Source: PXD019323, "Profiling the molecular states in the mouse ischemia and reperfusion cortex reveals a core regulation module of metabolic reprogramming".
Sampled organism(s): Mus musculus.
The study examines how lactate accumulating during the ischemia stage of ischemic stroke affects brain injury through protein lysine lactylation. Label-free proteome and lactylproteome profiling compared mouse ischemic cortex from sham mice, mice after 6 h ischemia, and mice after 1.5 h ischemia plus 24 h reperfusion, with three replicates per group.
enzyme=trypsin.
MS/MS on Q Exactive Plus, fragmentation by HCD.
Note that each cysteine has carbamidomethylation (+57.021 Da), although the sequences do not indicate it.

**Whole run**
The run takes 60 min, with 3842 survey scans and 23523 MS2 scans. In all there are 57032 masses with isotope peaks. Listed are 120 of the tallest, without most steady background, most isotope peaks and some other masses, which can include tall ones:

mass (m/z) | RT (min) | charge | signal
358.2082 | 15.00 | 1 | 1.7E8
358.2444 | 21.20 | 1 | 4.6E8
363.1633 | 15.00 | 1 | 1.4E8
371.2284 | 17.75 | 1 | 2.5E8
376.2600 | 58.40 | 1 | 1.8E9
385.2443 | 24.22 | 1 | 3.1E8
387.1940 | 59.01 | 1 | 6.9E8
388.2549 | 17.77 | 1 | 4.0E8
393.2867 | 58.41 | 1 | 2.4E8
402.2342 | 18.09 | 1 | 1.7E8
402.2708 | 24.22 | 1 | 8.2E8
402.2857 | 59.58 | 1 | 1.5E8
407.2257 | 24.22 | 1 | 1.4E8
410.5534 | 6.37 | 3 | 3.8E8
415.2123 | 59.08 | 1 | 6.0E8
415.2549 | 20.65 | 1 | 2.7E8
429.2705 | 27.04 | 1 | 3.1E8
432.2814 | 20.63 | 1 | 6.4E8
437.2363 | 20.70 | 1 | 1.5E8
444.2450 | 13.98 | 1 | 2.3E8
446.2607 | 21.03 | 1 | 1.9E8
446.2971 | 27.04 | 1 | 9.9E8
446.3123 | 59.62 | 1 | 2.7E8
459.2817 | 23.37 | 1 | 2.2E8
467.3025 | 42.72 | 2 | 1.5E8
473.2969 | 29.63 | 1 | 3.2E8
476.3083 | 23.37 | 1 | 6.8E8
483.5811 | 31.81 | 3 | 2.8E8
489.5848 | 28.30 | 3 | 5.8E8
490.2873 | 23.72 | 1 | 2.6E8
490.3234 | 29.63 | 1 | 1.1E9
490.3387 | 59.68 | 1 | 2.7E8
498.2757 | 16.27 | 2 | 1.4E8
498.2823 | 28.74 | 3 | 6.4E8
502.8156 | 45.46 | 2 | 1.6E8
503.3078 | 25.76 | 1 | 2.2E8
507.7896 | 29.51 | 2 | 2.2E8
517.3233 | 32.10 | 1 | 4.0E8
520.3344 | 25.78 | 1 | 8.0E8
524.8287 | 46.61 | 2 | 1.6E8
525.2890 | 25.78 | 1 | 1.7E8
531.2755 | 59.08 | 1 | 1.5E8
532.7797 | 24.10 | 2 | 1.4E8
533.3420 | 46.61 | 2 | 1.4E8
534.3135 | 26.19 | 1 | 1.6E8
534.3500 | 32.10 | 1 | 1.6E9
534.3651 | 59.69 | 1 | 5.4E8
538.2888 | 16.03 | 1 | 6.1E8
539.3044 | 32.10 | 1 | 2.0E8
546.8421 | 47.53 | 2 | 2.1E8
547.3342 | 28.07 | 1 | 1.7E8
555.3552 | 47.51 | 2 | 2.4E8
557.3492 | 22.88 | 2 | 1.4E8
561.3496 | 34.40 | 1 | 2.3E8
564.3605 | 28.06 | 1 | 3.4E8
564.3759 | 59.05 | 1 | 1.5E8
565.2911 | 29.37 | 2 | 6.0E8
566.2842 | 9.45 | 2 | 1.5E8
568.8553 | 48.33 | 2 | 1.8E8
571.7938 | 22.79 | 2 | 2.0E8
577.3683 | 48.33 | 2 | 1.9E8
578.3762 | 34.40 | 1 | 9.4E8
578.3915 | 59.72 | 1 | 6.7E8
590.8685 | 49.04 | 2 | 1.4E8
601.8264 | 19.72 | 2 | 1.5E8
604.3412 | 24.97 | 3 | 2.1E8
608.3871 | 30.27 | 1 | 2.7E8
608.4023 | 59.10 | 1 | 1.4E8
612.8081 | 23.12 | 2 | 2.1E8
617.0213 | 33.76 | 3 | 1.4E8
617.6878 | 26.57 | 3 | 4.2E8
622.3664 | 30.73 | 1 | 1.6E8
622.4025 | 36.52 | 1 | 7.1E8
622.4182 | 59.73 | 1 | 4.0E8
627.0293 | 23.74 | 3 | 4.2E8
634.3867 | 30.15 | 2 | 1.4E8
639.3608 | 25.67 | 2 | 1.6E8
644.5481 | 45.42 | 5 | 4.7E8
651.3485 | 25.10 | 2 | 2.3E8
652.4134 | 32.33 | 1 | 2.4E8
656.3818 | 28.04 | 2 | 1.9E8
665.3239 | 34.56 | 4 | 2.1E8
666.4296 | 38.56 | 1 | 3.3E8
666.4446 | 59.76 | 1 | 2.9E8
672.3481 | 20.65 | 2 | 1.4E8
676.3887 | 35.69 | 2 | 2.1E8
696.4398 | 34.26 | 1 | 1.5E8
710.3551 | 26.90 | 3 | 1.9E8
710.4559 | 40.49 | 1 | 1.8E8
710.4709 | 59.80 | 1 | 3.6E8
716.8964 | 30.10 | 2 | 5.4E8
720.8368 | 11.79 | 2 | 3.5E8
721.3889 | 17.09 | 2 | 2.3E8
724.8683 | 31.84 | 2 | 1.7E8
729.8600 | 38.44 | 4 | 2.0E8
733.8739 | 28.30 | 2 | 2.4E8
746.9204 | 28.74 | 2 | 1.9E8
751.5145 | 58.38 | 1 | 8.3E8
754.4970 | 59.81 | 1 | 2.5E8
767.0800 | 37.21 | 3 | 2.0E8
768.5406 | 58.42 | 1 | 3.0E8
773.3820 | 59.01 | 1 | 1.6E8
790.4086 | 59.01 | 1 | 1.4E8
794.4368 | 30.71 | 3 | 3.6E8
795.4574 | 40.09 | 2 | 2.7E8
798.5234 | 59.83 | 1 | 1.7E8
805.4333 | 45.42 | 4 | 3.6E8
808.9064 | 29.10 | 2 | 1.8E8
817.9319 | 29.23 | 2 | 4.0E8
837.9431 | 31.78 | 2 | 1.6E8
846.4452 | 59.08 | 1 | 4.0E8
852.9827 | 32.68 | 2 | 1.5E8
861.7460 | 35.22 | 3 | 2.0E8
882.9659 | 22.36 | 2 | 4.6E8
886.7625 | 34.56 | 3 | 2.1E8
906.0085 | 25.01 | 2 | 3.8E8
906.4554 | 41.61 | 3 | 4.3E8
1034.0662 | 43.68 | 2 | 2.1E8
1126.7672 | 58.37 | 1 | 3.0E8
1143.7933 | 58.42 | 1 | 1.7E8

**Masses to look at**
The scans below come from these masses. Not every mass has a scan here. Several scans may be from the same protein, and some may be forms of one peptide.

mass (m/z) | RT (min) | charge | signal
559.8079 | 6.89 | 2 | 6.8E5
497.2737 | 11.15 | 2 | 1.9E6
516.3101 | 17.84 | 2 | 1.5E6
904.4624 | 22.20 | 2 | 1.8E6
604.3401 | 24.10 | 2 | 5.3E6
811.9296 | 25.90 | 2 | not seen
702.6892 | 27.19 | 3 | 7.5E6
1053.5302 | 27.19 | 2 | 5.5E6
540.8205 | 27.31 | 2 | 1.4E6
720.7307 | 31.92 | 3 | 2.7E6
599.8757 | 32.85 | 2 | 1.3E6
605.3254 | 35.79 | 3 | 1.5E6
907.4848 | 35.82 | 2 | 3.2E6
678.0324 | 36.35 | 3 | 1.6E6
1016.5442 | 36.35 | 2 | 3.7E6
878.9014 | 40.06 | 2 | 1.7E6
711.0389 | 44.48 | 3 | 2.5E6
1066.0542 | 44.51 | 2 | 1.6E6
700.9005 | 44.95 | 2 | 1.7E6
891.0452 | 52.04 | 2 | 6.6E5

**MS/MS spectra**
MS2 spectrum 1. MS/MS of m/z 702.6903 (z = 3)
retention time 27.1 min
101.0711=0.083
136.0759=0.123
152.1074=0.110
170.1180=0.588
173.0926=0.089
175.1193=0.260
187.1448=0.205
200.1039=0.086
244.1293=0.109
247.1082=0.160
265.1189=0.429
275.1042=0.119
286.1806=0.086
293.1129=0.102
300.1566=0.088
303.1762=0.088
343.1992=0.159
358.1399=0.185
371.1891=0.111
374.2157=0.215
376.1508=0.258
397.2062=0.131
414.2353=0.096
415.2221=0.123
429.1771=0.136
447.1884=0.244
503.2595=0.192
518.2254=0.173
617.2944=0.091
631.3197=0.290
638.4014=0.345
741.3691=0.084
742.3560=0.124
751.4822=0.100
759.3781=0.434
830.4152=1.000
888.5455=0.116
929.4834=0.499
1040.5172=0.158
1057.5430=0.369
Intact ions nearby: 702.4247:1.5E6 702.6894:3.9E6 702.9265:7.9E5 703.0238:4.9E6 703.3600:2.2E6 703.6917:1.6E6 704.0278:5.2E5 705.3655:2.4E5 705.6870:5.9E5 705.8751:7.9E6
Likeliest peptide: EYTAAVEAK(hib)QVAQQEAQR
Match confidence: very likely, 90%
Ions assigned: {"y1": 175.1193, "y2": 303.1762, "y3": 374.2157, "y4": 503.2595, "y5": 631.3197, "y6": 759.3781, "y7": 830.4152, "y8": 929.4834, "y9": 1057.5430, "b2": 293.1129, "y6-H2O": 741.3691, "y6-NH3": 742.3560, "y6-H2O 2+": 371.1891, "y9-NH3": 1040.5172, "b2-H2O": 275.1042, "b3-H2O": 376.1508, "b4-H2O": 447.1884, "b5-H2O": 518.2254, "b6-H2O": 617.2944, "a2": 265.1189, "int. TA": 173.0926, "int. AQ": 200.1039, "int. TAA": 244.1293, "int. AVE": 300.1566, "int. K(hib)Q": 343.1992, "int. AK(hib)Q": 414.2353, "int. EAK(hib)": 415.2221, "imm. Q": 101.0711, "imm. Y": 136.0759}

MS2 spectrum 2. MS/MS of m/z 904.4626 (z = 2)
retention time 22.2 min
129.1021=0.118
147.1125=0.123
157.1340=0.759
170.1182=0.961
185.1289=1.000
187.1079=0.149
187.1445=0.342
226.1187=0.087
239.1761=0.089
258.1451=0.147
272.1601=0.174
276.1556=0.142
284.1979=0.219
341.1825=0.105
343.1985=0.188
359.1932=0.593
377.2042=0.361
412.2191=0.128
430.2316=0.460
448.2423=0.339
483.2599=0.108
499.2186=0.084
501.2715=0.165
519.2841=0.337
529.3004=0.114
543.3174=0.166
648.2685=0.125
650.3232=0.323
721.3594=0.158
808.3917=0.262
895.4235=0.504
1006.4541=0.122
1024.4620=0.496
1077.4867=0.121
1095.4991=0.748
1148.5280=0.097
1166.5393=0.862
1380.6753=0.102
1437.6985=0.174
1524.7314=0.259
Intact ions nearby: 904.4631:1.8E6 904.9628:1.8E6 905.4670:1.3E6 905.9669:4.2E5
Likeliest peptide: ALVSGK(hib)AAESSAMAATEK
Match confidence: very likely, 90%
Ions assigned: {"y1": 147.1125, "y2": 276.1556, "y3": 377.2042, "y4": 448.2423, "y5": 519.2841, "y6": 650.3232, "y7": 721.3594, "y8": 808.3917, "y9": 895.4235, "y10": 1024.4620, "y11": 1095.4991, "y12": 1166.5393, "y13": 1380.6753, "y14": 1437.6985, "y15": 1524.7314, "b2": 185.1289, "b3": 284.1979, "y1-H2O": 129.1021, "y2-H2O": 258.1451, "y3-H2O": 359.1932, "y4-H2O": 430.2316, "y5-H2O": 501.2715, "y10-H2O": 1006.4541, "y11-H2O": 1077.4867, "y12-H2O": 1148.5280, "a2": 157.1340, "int. VS": 187.1079, "int. GK(hib)": 272.1601, "int. GK(hib)A": 343.1985}

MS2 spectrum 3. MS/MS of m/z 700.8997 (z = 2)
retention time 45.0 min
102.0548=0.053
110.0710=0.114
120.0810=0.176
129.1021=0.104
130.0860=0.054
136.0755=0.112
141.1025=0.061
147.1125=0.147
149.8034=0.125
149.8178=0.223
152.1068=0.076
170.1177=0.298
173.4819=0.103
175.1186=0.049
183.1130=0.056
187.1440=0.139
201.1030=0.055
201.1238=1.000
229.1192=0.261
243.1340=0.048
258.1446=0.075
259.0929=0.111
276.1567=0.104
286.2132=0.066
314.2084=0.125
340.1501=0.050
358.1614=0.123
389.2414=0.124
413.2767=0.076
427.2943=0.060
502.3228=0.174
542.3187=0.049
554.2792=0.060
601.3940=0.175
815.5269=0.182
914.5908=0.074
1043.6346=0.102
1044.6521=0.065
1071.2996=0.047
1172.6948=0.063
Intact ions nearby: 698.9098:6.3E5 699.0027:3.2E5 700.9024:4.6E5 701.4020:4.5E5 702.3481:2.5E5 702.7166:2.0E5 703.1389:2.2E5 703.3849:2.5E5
Likeliest peptide: DLEEVK(hib)VLLEK
Match confidence: very likely, 90%
Ions assigned: {"y1": 147.1125, "y2": 276.1567, "y3": 389.2414, "y4": 502.3228, "y5": 601.3940, "y6": 815.5269, "y7": 914.5908, "y8": 1043.6346, "y9": 1172.6948, "b2": 229.1192, "b3": 358.1614, "y1-H2O": 129.1021, "y1-NH3": 130.0860, "y2-H2O": 258.1446, "b3-H2O": 340.1501, "a2": 201.1238, "int. LE": 243.1340, "int. EE": 259.0929, "int. VK(hib)-CO": 286.2132, "int. VK(hib)": 314.2084, "int. VK(hib)V": 413.2767, "int. K(hib)VL": 427.2943, "int. EVK(hib)V": 542.3187, "imm. E": 102.0548}

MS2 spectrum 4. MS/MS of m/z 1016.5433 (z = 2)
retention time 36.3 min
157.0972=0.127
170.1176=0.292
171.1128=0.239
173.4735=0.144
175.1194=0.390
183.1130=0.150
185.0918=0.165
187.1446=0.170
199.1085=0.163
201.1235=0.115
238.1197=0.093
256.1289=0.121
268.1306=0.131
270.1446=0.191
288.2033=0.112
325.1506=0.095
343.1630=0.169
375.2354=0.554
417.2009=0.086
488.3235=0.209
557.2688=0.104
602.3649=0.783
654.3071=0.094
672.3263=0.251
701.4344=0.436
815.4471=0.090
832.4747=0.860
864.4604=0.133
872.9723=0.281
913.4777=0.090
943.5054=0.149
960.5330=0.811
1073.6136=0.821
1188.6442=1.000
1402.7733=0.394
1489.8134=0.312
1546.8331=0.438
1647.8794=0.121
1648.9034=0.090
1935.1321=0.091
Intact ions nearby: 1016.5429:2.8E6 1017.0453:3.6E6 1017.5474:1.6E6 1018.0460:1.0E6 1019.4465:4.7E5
Likeliest peptide: ISSPTGSK(hib)DLQMVNISLR
Match confidence: very likely, 90%
Ions assigned: {"y1": 175.1194, "y2": 288.2033, "y3": 375.2354, "y4": 488.3235, "y5": 602.3649, "y6": 701.4344, "y7": 832.4747, "y8": 960.5330, "y9": 1073.6136, "y10": 1188.6442, "y11": 1402.7733, "y12": 1489.8134, "y13": 1546.8331, "y14": 1647.8794, "y15 2+": 872.9723, "b2": 201.1235, "y7-NH3": 815.4471, "y8-NH3": 943.5054, "y15-NH3 2+": 864.4604, "b2-H2O": 183.1130, "b3-H2O": 270.1446, "int. SP-CO": 157.0972, "int. PT-CO": 171.1128, "int. SP": 185.0918, "int. PT": 199.1085, "int. PTG-H2O": 238.1197, "int. PTG": 256.1289, "int. SPTG": 343.1630, "int. SK(hib)D": 417.2009, "int. PTGSK(hib)D": 672.3263}

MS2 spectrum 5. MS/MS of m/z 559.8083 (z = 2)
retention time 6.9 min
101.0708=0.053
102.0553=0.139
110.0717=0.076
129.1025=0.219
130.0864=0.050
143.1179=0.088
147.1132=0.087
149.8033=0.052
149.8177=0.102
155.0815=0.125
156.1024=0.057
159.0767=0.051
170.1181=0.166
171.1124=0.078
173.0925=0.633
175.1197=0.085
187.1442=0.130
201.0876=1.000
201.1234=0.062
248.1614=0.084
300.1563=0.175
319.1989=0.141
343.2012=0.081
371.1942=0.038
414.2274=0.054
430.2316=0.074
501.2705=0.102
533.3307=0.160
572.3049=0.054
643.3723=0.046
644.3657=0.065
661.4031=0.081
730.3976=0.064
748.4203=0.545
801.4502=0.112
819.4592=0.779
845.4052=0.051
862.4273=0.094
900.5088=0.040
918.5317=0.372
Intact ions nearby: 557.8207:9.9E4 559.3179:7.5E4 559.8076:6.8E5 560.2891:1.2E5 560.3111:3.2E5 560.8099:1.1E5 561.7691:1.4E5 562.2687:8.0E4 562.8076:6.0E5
Likeliest peptide: AEVASQK(hib)ATK
Match confidence: very likely, 90%
Ions assigned: {"y1": 147.1132, "y2": 248.1614, "y3": 319.1989, "y4": 533.3307, "y6": 748.4203, "y7": 819.4592, "y8": 918.5317, "b2": 201.0876, "b3": 300.1563, "b4": 371.1942, "y1-H2O": 129.1025, "y1-NH3": 130.0864, "y5-NH3": 644.3657, "y7-H2O": 801.4502, "a2": 173.0925, "a4": 343.2012, "int. VA-CO": 143.1179, "int. AS": 159.0767, "int. VA": 171.1124, "int. SQK(hib)": 430.2316, "int. ASQK(hib)": 501.2705, "imm. Q": 101.0708, "imm. E": 102.0553}

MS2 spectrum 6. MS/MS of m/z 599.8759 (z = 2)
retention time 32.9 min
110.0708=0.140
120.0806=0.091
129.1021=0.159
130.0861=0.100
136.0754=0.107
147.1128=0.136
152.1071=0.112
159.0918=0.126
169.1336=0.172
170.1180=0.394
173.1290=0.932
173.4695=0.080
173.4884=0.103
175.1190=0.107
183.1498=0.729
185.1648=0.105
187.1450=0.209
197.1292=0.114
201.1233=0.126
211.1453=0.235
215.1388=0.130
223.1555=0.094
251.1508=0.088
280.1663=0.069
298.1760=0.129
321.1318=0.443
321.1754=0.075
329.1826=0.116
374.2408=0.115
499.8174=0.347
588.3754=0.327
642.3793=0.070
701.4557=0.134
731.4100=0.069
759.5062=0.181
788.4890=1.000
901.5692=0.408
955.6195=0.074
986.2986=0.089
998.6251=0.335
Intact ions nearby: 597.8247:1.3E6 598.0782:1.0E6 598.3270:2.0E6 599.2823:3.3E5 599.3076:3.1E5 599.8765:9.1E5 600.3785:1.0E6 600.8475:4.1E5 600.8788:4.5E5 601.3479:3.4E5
Likeliest peptide: SIPLSIK(hib)NLK
Match confidence: very likely, 90%
Ions assigned: {"y1": 147.1128, "y3": 374.2408, "y4": 588.3754, "y5": 701.4557, "y6": 788.4890, "y7": 901.5692, "y8": 998.6251, "y8 2+": 499.8174, "b2": 201.1233, "b3": 298.1760, "y1-H2O": 129.1021, "y1-NH3": 130.0861, "b3-H2O": 280.1663, "a2": 173.1290, "int. IP-CO": 183.1498, "int. IP": 211.1453, "int. K(hib)N": 329.1826}

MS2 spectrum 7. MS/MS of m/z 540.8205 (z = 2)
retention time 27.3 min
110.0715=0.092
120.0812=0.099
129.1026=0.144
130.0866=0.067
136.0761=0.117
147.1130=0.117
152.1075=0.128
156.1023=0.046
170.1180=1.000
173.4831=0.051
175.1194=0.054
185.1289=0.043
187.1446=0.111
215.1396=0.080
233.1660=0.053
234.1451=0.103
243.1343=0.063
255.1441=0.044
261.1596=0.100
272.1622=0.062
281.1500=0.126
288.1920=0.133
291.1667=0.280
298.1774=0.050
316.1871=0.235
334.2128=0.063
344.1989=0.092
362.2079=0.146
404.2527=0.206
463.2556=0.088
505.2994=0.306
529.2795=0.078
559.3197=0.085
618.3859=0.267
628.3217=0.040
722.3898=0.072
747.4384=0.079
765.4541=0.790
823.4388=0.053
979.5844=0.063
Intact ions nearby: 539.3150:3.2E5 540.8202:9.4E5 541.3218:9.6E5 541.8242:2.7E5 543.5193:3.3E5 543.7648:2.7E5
Likeliest peptide: TK(hib)FLTLGSK
Match confidence: very likely, 90%
Ions assigned: {"y1": 147.1130, "y2": 234.1451, "y3": 291.1667, "y4": 404.2527, "y5": 505.2994, "y6": 618.3859, "y7": 765.4541, "y8": 979.5844, "b2": 316.1871, "b3": 463.2556, "y1-H2O": 129.1026, "y1-NH3": 130.0866, "y7-H2O": 747.4384, "b2-H2O": 298.1774, "a2": 288.1920, "int. LT-CO": 187.1446, "int. LT": 215.1396, "int. FL-CO": 233.1660, "int. FL": 261.1596, "int. TLG": 272.1622, "int. K(hib)F-CO": 334.2128, "int. K(hib)F": 362.2079, "imm. F": 120.0812}

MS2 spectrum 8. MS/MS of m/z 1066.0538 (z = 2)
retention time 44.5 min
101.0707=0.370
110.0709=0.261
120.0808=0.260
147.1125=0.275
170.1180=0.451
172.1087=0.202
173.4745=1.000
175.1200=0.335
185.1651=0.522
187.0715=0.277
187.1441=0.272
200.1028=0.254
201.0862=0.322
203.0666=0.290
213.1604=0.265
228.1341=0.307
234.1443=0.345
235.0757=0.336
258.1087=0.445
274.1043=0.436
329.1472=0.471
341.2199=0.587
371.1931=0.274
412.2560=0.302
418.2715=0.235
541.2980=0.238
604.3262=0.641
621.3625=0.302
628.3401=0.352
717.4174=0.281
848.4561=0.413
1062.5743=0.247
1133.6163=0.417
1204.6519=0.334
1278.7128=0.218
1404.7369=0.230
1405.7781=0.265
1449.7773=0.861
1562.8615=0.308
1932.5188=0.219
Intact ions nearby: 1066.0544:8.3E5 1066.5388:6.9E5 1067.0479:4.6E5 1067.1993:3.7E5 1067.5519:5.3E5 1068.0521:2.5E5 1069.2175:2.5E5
Likeliest peptide: IVQAEGEAEAAK(hib)MLGEALSK
Match confidence: very likely, 90%
Ions assigned: {"y1": 147.1125, "y2": 234.1443, "y4": 418.2715, "y6": 604.3262, "y7": 717.4174, "y8": 848.4561, "y9": 1062.5743, "y10": 1133.6163, "y11": 1204.6519, "y13": 1404.7369, "b2": 213.1604, "b3": 341.2199, "b4": 412.2560, "b5": 541.2980, "a2": 185.1651, "int. AEG": 258.1087, "int. QAE": 329.1472, "int. LGEA": 371.1931, "imm. Q": 101.0707}

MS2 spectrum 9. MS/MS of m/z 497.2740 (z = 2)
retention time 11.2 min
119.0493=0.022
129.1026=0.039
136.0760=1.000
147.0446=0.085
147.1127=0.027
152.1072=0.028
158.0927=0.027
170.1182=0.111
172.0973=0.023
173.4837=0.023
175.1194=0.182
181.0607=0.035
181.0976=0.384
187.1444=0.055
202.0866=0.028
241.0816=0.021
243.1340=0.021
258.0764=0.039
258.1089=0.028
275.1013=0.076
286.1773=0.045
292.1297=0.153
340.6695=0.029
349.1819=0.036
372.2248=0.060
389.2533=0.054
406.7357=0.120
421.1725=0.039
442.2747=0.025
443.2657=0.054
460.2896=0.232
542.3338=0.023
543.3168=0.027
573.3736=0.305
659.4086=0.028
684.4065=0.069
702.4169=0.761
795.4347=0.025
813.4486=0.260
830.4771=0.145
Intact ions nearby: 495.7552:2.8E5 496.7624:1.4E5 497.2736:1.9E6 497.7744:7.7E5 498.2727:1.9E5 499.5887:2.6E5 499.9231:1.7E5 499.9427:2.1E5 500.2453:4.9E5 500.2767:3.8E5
Likeliest peptide: YQEIAK(hib)R
Match confidence: very likely, 90%
Ions assigned: {"y1": 175.1194, "y2": 389.2533, "y3": 460.2896, "y4": 573.3736, "y5": 702.4169, "y6": 830.4771, "b2": 292.1297, "b3": 421.1725, "y1-NH3": 158.0927, "y2-NH3": 372.2248, "y3-NH3": 443.2657, "y5-H2O": 684.4065, "y6-NH3": 813.4486, "y6-H2O 2+": 406.7357, "b2-NH3": 275.1013, "int. EI": 243.1340, "int. QE": 258.1089, "int. AK(hib)": 286.1773, "imm. Y": 136.0760}

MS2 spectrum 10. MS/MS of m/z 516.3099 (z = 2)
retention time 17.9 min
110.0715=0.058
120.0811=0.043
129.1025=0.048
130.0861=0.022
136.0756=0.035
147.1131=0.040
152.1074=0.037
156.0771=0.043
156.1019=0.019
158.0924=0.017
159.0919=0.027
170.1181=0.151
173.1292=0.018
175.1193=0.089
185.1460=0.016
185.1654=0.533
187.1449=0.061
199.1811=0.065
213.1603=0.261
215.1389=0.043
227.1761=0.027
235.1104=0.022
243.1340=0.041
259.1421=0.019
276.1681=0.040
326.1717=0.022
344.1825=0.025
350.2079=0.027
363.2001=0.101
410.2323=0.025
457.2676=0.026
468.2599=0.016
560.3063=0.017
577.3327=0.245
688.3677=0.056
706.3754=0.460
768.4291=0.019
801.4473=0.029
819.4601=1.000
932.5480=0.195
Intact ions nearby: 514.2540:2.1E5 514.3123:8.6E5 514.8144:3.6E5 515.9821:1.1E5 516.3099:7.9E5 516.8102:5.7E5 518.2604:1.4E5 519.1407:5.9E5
Likeliest peptide: VLLEK(hib)STR
Match confidence: very likely, 90%
Ions assigned: {"y1": 175.1193, "y2": 276.1681, "y3": 363.2001, "y4": 577.3327, "y5": 706.3754, "y6": 819.4601, "y6 2+": 410.2323, "y7": 932.5480, "b2": 213.1603, "y1-NH3": 158.0924, "y2-NH3": 259.1421, "y4-NH3": 560.3063, "y5-H2O": 688.3677, "y6-H2O": 801.4473, "a2": 185.1654, "int. LL-CO": 199.1811, "int. LE-CO": 215.1389, "int. LL": 227.1761, "int. LE": 243.1340, "int. EK(hib)-H2O": 326.1717, "int. EK(hib)": 344.1825, "int. LEK(hib)": 457.2676}

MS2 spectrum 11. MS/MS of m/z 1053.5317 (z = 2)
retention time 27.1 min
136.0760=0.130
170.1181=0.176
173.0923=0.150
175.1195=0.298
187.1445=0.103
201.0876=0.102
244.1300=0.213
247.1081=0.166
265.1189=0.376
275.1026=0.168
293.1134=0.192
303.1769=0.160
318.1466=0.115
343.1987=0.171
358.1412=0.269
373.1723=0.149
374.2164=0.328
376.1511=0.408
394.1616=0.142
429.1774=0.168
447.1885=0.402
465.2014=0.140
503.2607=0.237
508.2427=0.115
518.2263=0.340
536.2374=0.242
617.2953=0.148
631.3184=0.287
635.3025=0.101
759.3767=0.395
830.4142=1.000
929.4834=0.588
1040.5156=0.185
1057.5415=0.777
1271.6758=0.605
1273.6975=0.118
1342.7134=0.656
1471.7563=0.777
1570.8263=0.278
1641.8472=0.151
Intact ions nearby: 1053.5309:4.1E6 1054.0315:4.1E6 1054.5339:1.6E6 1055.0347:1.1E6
The same neutral mass as scan 1, in a different charge state and at about the same time. The peaks in common include that scan's y2, y3, y4, y5, y6, y7, y8 and y9.
Likeliest peptide: EYTAAVEAK(hib)QVAQQEAQR
Match confidence: very likely, 90%
Ions assigned: {"y1": 175.1195, "y2": 303.1769, "y3": 374.2164, "y4": 503.2607, "y5": 631.3184, "y6": 759.3767, "y7": 830.4142, "y8": 929.4834, "y9": 1057.5415, "y10": 1271.6758, "y11": 1342.7134, "y12": 1471.7563, "y13": 1570.8263, "y14": 1641.8472, "b2": 293.1134, "b3": 394.1616, "b4": 465.2014, "b5": 536.2374, "b6": 635.3025, "y9-NH3": 1040.5156, "b2-H2O": 275.1026, "b3-H2O": 376.1511, "b4-H2O": 447.1885, "b5-H2O": 518.2263, "b6-H2O": 617.2953, "a2": 265.1189, "a5": 508.2427, "int. TA": 173.0923, "int. EA": 201.0876, "int. TAA": 244.1300, "int. K(hib)Q": 343.1987, "imm. Y": 136.0760}

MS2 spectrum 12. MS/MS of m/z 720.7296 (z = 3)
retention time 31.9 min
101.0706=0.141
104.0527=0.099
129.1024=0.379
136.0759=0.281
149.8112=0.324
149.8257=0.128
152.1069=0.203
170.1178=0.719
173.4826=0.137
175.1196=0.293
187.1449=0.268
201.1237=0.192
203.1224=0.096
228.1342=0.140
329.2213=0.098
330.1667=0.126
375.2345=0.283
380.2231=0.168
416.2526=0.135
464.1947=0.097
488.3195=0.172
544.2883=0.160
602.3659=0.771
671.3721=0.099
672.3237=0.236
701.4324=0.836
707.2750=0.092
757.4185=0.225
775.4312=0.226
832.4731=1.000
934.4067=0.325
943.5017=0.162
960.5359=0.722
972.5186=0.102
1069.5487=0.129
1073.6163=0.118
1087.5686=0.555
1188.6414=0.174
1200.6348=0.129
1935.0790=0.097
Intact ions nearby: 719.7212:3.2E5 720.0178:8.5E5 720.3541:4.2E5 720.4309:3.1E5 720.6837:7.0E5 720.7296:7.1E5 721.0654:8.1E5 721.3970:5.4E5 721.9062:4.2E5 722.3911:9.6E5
Compared with scan 4, the neutral mass is about 128.09 Da heavier. Shared peaks include that scan's y3, y4, y5, y6, y7, y8, y9 and y10. Shifted by that mass: scan 4's b2 to 329.2213 (b3 here).
Likeliest peptide: KISSPTGSK(hib)DLQMVNISLR
Match confidence: very likely, 90%
Ions assigned: {"y1": 175.1196, "y3": 375.2345, "y4": 488.3195, "y5": 602.3659, "y6": 701.4324, "y7": 832.4731, "y8": 960.5359, "y9": 1073.6163, "y10": 1188.6414, "b3": 329.2213, "b4": 416.2526, "b7": 671.3721, "b10": 1087.5686, "b10 2+": 544.2883, "b11": 1200.6348, "y8-NH3": 943.5017, "b10-H2O": 1069.5487, "int. IS": 201.1237, "int. NI": 228.1342, "int. K(hib)D": 330.1667, "int. PTGSK(hib)D": 672.3237, "imm. Q": 101.0706, "imm. M": 104.0527}

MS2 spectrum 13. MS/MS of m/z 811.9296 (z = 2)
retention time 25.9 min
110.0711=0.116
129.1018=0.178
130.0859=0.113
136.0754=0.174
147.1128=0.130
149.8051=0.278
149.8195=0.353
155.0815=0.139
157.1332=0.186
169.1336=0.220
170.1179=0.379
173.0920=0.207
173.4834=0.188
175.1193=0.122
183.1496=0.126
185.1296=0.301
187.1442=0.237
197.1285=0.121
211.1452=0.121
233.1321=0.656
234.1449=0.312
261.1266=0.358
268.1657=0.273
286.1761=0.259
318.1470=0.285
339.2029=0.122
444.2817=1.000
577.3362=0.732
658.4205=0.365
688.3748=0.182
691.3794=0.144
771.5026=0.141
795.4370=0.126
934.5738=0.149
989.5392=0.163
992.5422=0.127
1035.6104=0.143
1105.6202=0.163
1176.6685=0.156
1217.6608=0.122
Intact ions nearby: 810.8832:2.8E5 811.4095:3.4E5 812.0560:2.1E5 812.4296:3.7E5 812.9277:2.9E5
Likeliest peptide: M(ox)LGEALSK(hib)NPGYIK
Match confidence: very likely, 90%
Ions assigned: {"y1": 147.1128, "y5": 577.3362, "y6": 691.3794, "y8": 992.5422, "y9": 1105.6202, "y10": 1176.6685, "b2": 261.1266, "b3": 318.1470, "y1-H2O": 129.1018, "y1-NH3": 130.0859, "b2-CH4SO": 197.1285, "a2": 233.1321, "imm. Y": 136.0754}

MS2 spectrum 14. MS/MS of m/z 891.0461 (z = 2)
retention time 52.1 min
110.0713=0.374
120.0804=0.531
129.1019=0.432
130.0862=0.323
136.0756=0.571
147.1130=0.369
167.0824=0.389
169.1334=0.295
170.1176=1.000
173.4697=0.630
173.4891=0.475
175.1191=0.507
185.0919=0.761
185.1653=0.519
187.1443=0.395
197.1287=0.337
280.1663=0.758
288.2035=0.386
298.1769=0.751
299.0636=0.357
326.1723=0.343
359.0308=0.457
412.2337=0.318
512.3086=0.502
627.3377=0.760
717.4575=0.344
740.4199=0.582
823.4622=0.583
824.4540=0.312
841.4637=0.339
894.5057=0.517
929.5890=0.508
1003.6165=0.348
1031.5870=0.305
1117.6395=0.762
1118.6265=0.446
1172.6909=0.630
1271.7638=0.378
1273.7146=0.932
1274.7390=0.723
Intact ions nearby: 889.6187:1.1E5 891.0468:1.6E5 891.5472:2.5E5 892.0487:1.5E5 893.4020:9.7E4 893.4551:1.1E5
Likeliest peptide: VLPSIVNEVLK(hib)SVVAK
Match confidence: long shot, 35%
Runners-up: none of these (likely, 65%)
Ions assigned: {"y1": 147.1130, "y6": 717.4575, "y8": 929.5890, "y10": 1172.6909, "y11": 1271.7638, "y1-H2O": 129.1019, "y1-NH3": 130.0862, "a2": 185.1653}

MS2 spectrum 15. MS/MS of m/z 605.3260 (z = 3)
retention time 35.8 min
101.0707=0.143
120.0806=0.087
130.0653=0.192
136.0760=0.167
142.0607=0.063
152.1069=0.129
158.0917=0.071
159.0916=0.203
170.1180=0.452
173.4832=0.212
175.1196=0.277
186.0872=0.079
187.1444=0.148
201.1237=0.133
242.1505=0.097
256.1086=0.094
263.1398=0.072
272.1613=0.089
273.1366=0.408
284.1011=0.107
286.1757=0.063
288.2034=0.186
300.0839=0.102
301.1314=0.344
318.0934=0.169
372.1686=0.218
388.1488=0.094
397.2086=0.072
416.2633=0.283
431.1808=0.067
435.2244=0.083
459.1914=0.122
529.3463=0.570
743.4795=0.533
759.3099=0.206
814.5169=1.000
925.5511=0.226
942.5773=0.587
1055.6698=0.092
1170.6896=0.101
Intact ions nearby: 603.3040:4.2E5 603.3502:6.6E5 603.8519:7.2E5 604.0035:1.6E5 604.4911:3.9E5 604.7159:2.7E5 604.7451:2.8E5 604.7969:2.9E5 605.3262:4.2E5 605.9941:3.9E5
Likeliest peptide: NWASGQDLQAK(hib)LQLR
Match confidence: very likely, 90%
Ions assigned: {"y1": 175.1196, "y2": 288.2034, "y3": 416.2633, "y4": 529.3463, "y5": 743.4795, "y6": 814.5169, "y7": 942.5773, "y8": 1055.6698, "y9": 1170.6896, "b2": 301.1314, "b3": 372.1686, "b7": 759.3099, "y1-NH3": 158.0917, "y7-NH3": 925.5511, "b2-NH3": 284.1011, "a2": 273.1366, "int. GQ": 186.0872, "int. LQ": 242.1505, "int. AK(hib)": 286.1757, "int. SGQD": 388.1488, "imm. Q": 101.0707, "imm. W": 159.0916}

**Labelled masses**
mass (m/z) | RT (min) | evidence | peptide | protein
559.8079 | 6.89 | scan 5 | AEVASQK(hib)ATK | Epb41l2
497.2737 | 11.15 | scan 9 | YQEIAK(hib)R | Ndufa7
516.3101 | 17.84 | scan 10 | VLLEK(hib)STR | Cacybp
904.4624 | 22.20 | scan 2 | ALVSGK(hib)AAESSAMAATEK | Ndufa7
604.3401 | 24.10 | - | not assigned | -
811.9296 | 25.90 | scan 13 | M(ox)LGEALSK(hib)NPGYIK | Phb2
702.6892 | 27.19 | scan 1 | EYTAAVEAK(hib)QVAQQEAQR | Phb2
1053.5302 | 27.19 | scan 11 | EYTAAVEAK(hib)QVAQQEAQR | Phb2
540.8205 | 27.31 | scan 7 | TK(hib)FLTLGSK | Epb41l2
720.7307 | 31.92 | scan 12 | KISSPTGSK(hib)DLQMVNISLR | Phb2
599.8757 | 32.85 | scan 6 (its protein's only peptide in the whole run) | SIPLSIK(hib)NLK | Ube2o (rests on one peptide)
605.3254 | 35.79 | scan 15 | NWASGQDLQAK(hib)LQLR | Ndufa7
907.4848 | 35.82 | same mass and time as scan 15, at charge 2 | NWASGQDLQAK(hib)LQLR | Ndufa7
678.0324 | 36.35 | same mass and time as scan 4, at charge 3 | ISSPTGSK(hib)DLQMVNISLR | Phb2
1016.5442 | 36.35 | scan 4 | ISSPTGSK(hib)DLQMVNISLR | Phb2
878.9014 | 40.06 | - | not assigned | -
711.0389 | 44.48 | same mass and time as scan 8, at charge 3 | IVQAEGEAEAAK(hib)MLGEALSK | Phb2
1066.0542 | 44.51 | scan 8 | IVQAEGEAEAAK(hib)MLGEALSK | Phb2
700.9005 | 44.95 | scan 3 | DLEEVK(hib)VLLEK | Cacybp
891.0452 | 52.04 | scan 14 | VLPSIVNEVLK(hib)SVVAK (only a guess) | Phb2, if the peptide is right

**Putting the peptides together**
- Scans 1, 4, 8, 11, 12 and 13: 5 peptides of Prohibitin-2 (Phb2, O35129). These scans cover residues 89-107, 192-209 and 225-250 of its 299 residues. Scan 14 may belong here too.
- Scans 2, 9 and 15: 3 peptides of NADH dehydrogenase [ubiquinone] 1 alpha subcomplex subunit 7 (Ndufa7, Q9Z1P6). These scans cover residues 13-34 and 75-92 of its 113 residues.
- Scans 3 and 10: 2 peptides of Calcyclin-binding protein (Cacybp, Q9CXW3). These scans cover residues 11-24 of its 229 residues.
- Scans 5 and 7: 2 peptides of Band 4.1-like protein 2 (Epb41l2, O70318). These scans cover residues 197-206 and 499-507 of its 988 residues.